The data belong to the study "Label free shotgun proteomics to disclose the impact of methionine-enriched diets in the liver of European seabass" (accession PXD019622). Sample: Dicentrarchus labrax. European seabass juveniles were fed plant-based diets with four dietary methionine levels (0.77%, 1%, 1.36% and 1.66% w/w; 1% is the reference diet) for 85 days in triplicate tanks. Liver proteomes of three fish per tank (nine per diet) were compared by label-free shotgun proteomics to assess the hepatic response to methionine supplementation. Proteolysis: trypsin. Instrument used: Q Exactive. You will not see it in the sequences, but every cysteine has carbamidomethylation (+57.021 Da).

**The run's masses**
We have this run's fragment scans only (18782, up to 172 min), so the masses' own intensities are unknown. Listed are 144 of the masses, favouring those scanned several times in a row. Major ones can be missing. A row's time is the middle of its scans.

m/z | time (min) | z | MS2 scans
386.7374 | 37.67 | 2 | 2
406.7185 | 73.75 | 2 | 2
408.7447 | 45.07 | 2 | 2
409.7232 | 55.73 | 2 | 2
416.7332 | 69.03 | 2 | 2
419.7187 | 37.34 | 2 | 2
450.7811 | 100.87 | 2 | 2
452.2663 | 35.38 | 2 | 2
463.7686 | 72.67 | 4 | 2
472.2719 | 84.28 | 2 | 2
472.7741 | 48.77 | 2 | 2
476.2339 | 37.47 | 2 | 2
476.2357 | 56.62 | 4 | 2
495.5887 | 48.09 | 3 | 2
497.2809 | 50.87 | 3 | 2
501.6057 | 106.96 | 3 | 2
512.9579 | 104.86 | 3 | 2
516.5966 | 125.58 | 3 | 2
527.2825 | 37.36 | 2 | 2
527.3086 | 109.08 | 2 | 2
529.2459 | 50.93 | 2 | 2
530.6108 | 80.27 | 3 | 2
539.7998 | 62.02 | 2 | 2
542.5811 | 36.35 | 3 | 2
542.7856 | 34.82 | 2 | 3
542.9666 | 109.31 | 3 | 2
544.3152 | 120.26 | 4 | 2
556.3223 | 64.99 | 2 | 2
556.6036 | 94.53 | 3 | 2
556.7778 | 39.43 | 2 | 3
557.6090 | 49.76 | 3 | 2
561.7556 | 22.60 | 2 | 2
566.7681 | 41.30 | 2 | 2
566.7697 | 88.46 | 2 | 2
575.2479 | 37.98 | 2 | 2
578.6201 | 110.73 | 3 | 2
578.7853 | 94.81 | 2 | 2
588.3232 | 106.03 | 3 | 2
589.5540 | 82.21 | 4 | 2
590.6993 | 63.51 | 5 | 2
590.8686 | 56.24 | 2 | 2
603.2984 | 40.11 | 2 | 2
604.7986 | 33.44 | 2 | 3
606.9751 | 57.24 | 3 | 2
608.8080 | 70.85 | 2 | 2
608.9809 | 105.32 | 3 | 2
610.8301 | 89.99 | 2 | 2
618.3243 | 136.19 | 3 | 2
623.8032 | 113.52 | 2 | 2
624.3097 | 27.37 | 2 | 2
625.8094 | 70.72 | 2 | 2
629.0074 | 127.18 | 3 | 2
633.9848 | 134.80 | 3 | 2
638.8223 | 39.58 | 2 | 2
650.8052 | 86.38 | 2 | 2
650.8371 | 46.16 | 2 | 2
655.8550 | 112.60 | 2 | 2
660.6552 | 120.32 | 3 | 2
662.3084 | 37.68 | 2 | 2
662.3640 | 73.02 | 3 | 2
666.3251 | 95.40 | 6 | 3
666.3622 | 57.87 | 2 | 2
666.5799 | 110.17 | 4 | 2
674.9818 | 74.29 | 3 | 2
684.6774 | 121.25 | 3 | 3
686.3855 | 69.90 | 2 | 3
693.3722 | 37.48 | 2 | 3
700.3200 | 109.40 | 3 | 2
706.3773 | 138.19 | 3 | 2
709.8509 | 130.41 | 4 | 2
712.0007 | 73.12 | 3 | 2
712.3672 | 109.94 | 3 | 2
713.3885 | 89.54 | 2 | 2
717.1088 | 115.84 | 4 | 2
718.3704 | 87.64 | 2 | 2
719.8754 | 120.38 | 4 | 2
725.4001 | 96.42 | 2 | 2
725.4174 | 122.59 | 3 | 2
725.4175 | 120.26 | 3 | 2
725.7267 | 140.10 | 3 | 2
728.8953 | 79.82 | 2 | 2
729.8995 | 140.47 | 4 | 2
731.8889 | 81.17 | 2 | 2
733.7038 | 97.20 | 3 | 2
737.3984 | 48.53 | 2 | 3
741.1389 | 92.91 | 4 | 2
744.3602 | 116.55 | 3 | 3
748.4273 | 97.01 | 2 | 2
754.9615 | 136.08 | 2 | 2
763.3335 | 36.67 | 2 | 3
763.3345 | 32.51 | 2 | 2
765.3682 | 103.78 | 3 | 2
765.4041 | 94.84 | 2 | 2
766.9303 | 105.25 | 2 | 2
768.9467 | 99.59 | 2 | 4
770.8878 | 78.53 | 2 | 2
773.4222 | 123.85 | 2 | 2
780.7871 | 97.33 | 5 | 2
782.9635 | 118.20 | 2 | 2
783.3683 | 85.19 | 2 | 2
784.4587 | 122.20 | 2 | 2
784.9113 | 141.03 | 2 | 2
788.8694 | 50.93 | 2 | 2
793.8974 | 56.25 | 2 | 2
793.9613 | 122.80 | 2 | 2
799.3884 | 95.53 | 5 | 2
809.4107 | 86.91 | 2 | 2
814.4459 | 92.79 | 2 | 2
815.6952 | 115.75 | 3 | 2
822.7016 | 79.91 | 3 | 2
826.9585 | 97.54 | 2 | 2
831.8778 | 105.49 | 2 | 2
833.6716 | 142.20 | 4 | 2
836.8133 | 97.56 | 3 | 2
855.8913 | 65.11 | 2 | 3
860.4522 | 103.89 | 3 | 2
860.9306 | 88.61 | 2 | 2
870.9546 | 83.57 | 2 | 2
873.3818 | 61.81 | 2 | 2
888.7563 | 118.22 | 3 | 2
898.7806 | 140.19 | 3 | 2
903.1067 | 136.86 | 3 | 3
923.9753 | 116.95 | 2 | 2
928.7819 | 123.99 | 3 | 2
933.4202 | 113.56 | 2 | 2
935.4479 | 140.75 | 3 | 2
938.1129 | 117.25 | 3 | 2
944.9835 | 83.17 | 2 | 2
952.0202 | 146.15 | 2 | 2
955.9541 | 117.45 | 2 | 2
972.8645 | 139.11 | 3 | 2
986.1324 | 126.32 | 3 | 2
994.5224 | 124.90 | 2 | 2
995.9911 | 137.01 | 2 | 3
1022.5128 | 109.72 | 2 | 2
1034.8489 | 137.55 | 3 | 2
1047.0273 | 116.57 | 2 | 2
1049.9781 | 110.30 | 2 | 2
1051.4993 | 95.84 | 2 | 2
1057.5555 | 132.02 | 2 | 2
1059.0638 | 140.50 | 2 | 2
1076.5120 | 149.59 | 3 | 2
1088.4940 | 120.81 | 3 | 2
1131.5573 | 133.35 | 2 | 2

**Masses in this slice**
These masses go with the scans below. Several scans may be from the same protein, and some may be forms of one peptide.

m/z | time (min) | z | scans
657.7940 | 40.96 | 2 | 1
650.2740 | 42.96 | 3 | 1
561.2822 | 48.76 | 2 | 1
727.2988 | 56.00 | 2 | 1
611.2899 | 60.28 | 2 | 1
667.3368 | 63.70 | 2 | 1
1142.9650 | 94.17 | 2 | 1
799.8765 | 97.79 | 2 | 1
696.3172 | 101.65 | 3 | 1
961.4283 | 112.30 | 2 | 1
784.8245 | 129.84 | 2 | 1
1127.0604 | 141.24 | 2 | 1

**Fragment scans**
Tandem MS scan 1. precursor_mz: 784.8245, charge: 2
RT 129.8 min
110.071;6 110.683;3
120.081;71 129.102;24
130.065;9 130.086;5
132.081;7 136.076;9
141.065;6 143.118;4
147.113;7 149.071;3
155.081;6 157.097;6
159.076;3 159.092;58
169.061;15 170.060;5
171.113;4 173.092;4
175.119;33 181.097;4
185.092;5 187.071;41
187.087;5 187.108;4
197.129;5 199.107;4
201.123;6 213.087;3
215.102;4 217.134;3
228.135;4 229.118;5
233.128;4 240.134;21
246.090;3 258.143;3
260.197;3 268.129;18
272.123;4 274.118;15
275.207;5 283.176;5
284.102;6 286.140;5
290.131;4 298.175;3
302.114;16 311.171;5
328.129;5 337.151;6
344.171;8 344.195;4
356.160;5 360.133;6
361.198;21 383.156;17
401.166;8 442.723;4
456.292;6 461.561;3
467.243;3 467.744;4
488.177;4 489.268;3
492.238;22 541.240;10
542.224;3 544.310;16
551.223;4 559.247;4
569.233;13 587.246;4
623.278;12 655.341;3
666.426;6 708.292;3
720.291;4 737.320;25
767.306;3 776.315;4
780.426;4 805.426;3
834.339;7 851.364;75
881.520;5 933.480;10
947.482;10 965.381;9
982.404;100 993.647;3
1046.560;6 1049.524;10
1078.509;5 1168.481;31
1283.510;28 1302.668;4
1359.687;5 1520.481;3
Call: EGVDWMNNMMWR (very strong, 99%)
Protein: NADH dehydrogenase [ubiquinone] flavoprotein 1, mitochondrial (ndufv1, A0A8C4F925)
Assigned peaks: 129.102 -> int GV-CO, 157.097 -> int GV, 159.076 -> a2, 159.092 -> immonium W, 169.061 -> b2-H2O, 175.119 -> y1, 187.071 -> b2, 187.108 -> int VD-CO, 215.102 -> int VD, 246.090 -> int MN, 258.143 -> a3, 268.129 -> b3-H2O, 272.123 -> int GVD, 274.118 -> int DW-CO, 286.140 -> b3, 302.114 -> int DW, 344.171 -> y2-NH3, 360.133 -> int MNN, 361.198 -> y2, 383.156 -> b4-H2O, 401.166 -> b4, 492.238 -> y3, 559.247 -> a5, 569.233 -> b5-H2O, 587.246 -> b5, 623.278 -> y4, 737.320 -> y5, 776.315 -> prec-NH3++, 834.339 -> y6-NH3, 851.364 -> y6, 965.381 -> y7-NH3, 982.404 -> y7, 1168.481 -> y8, 1283.510 -> y9

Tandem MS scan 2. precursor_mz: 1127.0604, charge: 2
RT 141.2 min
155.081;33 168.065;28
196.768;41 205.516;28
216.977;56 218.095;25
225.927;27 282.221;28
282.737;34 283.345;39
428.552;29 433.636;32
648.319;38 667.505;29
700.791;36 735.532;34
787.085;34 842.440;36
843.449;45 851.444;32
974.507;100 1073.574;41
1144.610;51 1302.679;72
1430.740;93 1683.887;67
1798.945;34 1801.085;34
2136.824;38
Call: LEDPDPGVQSAAVNVICELAR (strong, 90%)
Protein: AP-3 complex subunit delta-1 (ap3d1, A0A8P4G485)
Assigned peaks: 155.081 -> int PG, 648.319 -> y5, 842.440 -> y16++, 843.449 -> y7-NH3, 974.507 -> y8, 1073.574 -> y9, 1144.610 -> y10, 1302.679 -> y12, 1430.740 -> y13, 1683.887 -> y16

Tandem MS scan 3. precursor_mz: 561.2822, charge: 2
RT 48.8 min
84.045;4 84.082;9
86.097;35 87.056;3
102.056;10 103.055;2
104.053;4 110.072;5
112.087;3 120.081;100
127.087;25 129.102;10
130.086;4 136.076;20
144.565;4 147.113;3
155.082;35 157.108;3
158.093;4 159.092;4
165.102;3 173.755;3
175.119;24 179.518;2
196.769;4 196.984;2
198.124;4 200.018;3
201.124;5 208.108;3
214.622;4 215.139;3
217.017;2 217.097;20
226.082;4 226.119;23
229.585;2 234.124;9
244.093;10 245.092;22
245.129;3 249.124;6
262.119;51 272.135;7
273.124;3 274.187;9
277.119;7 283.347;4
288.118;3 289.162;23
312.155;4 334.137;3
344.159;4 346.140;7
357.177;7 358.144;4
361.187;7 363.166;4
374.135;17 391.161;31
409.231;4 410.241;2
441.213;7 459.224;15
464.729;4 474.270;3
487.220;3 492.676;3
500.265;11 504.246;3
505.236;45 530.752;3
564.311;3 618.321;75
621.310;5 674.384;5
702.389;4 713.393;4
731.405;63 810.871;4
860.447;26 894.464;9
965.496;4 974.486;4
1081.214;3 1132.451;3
Call: FNEILSENR (very strong, 99%)
Protein: 5-demethoxyubiquinone hydroxylase, mitochondrial (COQ7, A0A8C4HZ13)
Assigned peaks: 84.045 -> immonium E-H2O, 86.097 -> immonium L/I, 87.056 -> immonium N, 102.056 -> immonium E, 112.087 -> immonium R-NH3, 120.081 -> immonium F, 157.108 -> y1-H2O, 158.093 -> y1-NH3, 175.119 -> y1, 201.124 -> int LS, 226.082 -> int NE-H2O, 234.124 -> a2, 244.093 -> int NE, 245.092 -> b2-NH3, 262.119 -> b2, 272.135 -> y2-NH3, 289.162 -> y2, 357.177 -> int NEI, 363.166 -> a3, 374.135 -> b3-NH3, 391.161 -> b3, 487.220 -> b4-NH3, 504.246 -> b4, 505.236 -> y4, 618.321 -> y5, 713.393 -> y6-H2O, 731.405 -> y6, 860.447 -> y7, 974.486 -> y8

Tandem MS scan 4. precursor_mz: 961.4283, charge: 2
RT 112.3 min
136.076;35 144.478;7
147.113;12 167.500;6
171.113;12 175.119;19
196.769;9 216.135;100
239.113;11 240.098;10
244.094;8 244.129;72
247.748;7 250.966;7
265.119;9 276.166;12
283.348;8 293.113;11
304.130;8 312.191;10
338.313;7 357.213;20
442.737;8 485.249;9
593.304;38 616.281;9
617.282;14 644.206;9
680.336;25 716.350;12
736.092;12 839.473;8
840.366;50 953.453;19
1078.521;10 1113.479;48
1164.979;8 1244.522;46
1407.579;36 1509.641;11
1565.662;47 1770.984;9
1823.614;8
Call: NLIGTYM(+15.99)CICSPGYTR (strong, 90%)
Protein: Fibrillin-1 (fbn1, A0A8P4KN02)
Assigned peaks: 136.076 -> immonium Y, 175.119 -> y1, 276.166 -> y2, 593.304 -> y5, 680.336 -> y6, 840.366 -> y7, 953.453 -> y8, 1113.479 -> y9

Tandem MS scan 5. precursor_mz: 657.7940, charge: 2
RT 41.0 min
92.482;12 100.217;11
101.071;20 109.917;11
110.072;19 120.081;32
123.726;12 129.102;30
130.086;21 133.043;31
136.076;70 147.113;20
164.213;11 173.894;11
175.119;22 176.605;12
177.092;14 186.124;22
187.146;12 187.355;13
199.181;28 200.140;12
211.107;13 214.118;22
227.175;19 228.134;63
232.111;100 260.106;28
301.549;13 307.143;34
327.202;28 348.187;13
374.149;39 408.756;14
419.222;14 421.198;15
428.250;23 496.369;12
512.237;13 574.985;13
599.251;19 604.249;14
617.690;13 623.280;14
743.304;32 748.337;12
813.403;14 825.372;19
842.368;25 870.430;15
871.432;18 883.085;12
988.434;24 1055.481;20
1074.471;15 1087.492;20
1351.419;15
Call: CVNVVGSYECK (very strong, 99%)
Protein: Fibrillin-1 (fbn1, A0A8P4KN02)
Assigned peaks: 129.102 -> y1-H2O, 130.086 -> y1-NH3, 133.043 -> a1, 136.076 -> immonium Y, 147.113 -> y1, 232.111 -> a2, 260.106 -> b2, 307.143 -> y2, 374.149 -> b3, 599.251 -> y4, 743.304 -> y6, 842.368 -> y7, 1055.481 -> y9

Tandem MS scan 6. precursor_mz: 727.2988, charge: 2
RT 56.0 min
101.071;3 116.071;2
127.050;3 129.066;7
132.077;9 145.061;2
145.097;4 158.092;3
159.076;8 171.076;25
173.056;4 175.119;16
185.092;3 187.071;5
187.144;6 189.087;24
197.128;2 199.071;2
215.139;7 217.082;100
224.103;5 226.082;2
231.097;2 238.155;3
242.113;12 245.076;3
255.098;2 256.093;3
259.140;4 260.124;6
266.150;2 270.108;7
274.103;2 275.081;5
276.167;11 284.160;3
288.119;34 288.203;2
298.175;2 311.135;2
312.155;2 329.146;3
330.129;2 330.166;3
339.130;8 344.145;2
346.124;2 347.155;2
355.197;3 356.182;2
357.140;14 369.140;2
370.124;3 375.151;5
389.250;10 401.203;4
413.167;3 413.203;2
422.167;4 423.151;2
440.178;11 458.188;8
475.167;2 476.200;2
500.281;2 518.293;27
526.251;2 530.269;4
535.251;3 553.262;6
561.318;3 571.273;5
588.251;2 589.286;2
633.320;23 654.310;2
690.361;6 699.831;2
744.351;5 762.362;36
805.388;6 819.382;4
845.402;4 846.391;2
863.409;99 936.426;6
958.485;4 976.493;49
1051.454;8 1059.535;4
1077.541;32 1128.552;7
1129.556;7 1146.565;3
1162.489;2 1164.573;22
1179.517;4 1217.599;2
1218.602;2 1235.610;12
Call: NCQDMDECLIR (strong, 90%)
Protein: Fibrillin-1 (fbn1, A0A8P4KN02)
Assigned peaks: 101.071 -> immonium Q, 158.092 -> y1-NH3, 175.119 -> y1, 275.081 -> b2, 288.203 -> y2, 561.318 -> y4, 690.361 -> y5, 805.388 -> y6, 936.426 -> y7, 1051.454 -> y8, 1162.489 -> y9-NH3, 1179.517 -> y9

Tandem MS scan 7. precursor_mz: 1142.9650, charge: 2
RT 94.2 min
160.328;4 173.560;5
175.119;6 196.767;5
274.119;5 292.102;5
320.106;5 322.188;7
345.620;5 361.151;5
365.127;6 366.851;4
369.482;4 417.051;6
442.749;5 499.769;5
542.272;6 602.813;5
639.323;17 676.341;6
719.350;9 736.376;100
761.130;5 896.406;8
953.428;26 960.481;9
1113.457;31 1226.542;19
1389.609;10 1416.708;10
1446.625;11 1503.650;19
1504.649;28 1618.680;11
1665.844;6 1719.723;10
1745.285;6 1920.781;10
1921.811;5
Call: FGCSNTDGGYLCGCPPGYFR (very strong, 99%)
Protein: Fibrillin-1 (fbn1, A0A8P4KN02)
Assigned peaks: 175.119 -> y1, 274.119 -> int LC, 322.188 -> y2, 365.127 -> b3, 542.272 -> y4, 639.323 -> y5, 719.350 -> y6-NH3, 736.376 -> y6, 896.406 -> y7, 953.428 -> y8, 1113.457 -> y9, 1226.542 -> y10, 1389.609 -> y11, 1446.625 -> y12, 1503.650 -> y13, 1504.649 -> y13 13C, 1618.680 -> y14, 1719.723 -> y15, 1920.781 -> y17

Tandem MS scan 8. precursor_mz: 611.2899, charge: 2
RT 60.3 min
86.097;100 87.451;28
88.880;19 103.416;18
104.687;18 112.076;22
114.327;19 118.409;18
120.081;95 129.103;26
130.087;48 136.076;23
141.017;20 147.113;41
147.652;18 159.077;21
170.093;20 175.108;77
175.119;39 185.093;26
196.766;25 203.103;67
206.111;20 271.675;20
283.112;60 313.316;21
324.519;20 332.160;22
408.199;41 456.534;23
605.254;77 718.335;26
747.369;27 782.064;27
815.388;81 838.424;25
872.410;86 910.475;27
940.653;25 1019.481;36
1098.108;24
Call: TTFGPLADEDR (very strong, 99%)
Protein: NADH dehydrogenase [ubiquinone] flavoprotein 1, mitochondrial (ndufv1, A0A8C4F925)
Assigned peaks: 86.097 -> immonium L/I, 120.081 -> immonium F, 175.108 -> a2, 175.119 -> y1, 185.093 -> b2-H2O, 203.103 -> b2, 332.160 -> b3-H2O, 408.199 -> y7++, 605.254 -> y5, 718.335 -> y6, 815.388 -> y7, 872.410 -> y8, 1019.481 -> y9

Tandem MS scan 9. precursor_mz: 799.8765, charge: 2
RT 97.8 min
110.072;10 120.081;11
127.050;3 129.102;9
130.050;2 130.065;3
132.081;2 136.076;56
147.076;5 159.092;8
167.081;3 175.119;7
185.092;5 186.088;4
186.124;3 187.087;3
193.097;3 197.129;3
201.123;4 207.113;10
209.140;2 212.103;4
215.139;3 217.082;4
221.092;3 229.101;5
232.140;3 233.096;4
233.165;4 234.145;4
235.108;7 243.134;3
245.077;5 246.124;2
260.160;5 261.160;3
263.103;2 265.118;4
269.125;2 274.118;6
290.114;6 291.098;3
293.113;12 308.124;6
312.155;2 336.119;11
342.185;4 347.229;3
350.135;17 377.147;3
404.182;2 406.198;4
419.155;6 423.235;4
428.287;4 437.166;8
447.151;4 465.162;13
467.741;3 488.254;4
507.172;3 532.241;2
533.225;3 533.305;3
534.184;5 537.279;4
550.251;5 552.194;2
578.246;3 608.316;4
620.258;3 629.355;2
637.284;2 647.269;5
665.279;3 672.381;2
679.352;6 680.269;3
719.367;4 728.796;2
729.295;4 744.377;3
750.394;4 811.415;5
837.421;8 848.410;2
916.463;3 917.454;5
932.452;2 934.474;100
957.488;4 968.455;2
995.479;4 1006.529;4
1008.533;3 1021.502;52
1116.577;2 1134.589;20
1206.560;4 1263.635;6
Call: N(+0.98)GYELSPSAAANFTR (very strong, 98%)
Protein: Proteasome subunit beta (beta 2, A0A455ZAH3)
Assigned peaks: 120.081 -> immonium F, 136.076 -> immonium Y, 167.081 -> int SP-H2O, 175.119 -> y1, 185.092 -> int SP, 186.088 -> int AN, 193.097 -> int GY-CO, 201.123 -> int LS, 215.139 -> int EL-CO, 221.092 -> int GY, 243.134 -> int EL, 265.118 -> int YE-CO, 293.113 -> int YE, 308.124 -> a3, 336.119 -> b3, 350.135 -> int GYE, 406.198 -> int YEL, 423.235 -> y3, 437.166 -> a4, 447.151 -> b4-H2O, 465.162 -> b4, 467.741 -> y9++, 537.279 -> y4, 550.251 -> a5, 578.246 -> b5, 608.316 -> y5, 637.284 -> a6, 647.269 -> b6-H2O, 665.279 -> b6, 679.352 -> y6, 750.394 -> y7, 837.421 -> y8, 916.463 -> y9-H2O, 917.454 -> y9-NH3, 934.474 -> y9, 1021.502 -> y10, 1116.577 -> y11-H2O, 1134.589 -> y11, 1263.635 -> y12

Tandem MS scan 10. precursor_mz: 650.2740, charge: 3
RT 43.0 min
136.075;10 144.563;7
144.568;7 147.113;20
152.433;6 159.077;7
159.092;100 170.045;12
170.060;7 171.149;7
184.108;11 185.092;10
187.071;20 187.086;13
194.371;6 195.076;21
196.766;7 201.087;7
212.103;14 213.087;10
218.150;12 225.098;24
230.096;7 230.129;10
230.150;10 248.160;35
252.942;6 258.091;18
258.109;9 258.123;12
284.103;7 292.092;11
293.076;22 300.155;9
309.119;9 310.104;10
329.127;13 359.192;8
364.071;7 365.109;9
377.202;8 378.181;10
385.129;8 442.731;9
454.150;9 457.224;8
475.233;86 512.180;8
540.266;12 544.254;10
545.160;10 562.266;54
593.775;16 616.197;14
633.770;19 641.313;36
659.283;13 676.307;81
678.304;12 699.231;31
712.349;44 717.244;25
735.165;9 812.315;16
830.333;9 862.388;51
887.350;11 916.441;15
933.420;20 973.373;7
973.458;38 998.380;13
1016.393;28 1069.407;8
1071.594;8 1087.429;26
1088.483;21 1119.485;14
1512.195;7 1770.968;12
Call: SHCCATLGEAWNSPCAK (very strong, 99%)
Protein: Fibrillin-1 (fbn1, A0A8P4KN02)
Assigned peaks: 147.113 -> y1, 159.077 -> int GE-CO, 159.092 -> immonium W, 185.092 -> int SP, 187.071 -> int GE, 201.087 -> int EA, 218.150 -> y2, 225.098 -> b2, 230.096 -> int PC-CO, 230.129 -> int AW-CO, 258.091 -> int PC, 258.109 -> int GEA, 258.123 -> int AW, 300.155 -> int LGE, 329.127 -> int PCA, 378.181 -> y3, 385.129 -> b3, 457.224 -> y4-H2O, 475.233 -> y4, 544.254 -> y5-H2O, 545.160 -> b4, 562.266 -> y5, 616.197 -> b5, 659.283 -> y6-NH3, 676.307 -> y6, 699.231 -> b6-H2O, 717.244 -> b6, 812.315 -> b7-H2O, 830.333 -> b7, 862.388 -> y7, 887.350 -> b8, 933.420 -> y8, 998.380 -> b9-H2O, 1016.393 -> b9, 1087.429 -> b10, 1119.485 -> y10

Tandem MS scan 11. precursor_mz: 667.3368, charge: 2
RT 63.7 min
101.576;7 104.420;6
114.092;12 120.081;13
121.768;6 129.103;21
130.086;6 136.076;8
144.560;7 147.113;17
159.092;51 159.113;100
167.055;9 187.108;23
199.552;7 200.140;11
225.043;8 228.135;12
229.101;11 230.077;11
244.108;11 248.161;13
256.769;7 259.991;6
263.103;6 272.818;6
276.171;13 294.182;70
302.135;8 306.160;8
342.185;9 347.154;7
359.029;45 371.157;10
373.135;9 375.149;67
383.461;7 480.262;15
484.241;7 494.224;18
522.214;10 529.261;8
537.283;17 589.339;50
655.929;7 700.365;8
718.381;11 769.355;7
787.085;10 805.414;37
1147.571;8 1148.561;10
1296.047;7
Call: SVDNLSEPMLTK (very strong, 99%)
Protein: Complement component C8 gamma chain (CO8G, E6ZIH6)
Assigned peaks: 129.103 -> y1-H2O, 130.086 -> y1-NH3, 147.113 -> y1, 159.113 -> a2, 187.108 -> b2, 248.161 -> y2, 302.135 -> b3, 342.185 -> int PML, 529.261 -> b5, 589.339 -> y5, 700.365 -> y6-H2O, 718.381 -> y6, 805.414 -> y7, 1147.571 -> y10

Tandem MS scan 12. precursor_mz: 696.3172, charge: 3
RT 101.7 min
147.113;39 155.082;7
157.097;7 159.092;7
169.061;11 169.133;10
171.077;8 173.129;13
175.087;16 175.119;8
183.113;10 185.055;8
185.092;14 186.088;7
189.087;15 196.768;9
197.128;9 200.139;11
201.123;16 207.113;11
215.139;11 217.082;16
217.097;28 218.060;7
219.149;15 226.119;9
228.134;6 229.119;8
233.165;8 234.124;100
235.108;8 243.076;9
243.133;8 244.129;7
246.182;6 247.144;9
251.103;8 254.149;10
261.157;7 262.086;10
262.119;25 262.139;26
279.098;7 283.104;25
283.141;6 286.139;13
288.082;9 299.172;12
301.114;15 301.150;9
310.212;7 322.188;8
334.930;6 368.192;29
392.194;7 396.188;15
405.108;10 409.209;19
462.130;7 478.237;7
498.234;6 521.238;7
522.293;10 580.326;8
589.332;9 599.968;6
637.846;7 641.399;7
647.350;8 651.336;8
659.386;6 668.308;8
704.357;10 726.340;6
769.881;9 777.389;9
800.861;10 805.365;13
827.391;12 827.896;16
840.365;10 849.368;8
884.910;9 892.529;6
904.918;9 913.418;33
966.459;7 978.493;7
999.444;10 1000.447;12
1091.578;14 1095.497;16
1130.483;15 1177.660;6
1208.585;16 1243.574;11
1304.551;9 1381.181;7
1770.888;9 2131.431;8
Call: NFGDDMDDERLKELFDK (very strong, 99%)
Protein: Poly(A) binding protein, cytoplasmic 4 (inducible form) (A0A8C4DEQ2)
Assigned peaks: 147.113 -> y1, 234.124 -> a2, 244.129 -> y2-H2O, 262.119 -> b2, 262.139 -> y2, 288.082 -> int GDD, 409.209 -> y3, 522.293 -> y4, 580.326 -> y9-H2O++, 589.332 -> y9++, 637.846 -> y10-H2O++, 651.336 -> y5, 704.357 -> y11++, 769.881 -> y12++, 827.391 -> y13++, 827.896 -> y13++ 13C, 884.910 -> y14++, 913.418 -> b15++, 1177.660 -> y9

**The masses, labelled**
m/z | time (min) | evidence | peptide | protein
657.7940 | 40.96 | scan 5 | CVNVVGSYECK | fbn1
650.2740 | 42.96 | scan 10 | SHCCATLGEAWNSPCAK | fbn1
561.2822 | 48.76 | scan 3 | FNEILSENR | COQ7
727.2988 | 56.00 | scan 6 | NCQDMDECLIR | fbn1
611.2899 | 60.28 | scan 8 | TTFGPLADEDR | ndufv1
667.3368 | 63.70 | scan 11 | SVDNLSEPMLTK | CO8G
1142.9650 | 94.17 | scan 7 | FGCSNTDGGYLCGCPPGYFR | fbn1
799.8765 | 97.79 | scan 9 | N(+0.98)GYELSPSAAANFTR | beta 2
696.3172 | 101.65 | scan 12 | NFGDDMDDERLKELFDK | Poly(A) binding protein, cytoplasmic 4 (inducible form) (A0A8C4DEQ2)
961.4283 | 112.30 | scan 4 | NLIGTYM(+15.99)CICSPGYTR | fbn1
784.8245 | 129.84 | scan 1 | EGVDWMNNMMWR | ndufv1
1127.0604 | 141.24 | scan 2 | LEDPDPGVQSAAVNVICELAR | ap3d1

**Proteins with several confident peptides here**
- Scans 1 and 8: 2 peptides of NADH dehydrogenase [ubiquinone] flavoprotein 1, mitochondrial (ndufv1, A0A8C4F925). These scans cover residues 41-51 and 398-409 of its 472 residues.
- Scans 4, 5, 6, 7 and 10: 5 peptides of Fibrillin-1 (fbn1, A0A8P4KN02). These scans cover residues 607-617, 911-927, 2260-2270, 2306-2321 and 2700-2719 of its 2914 residues.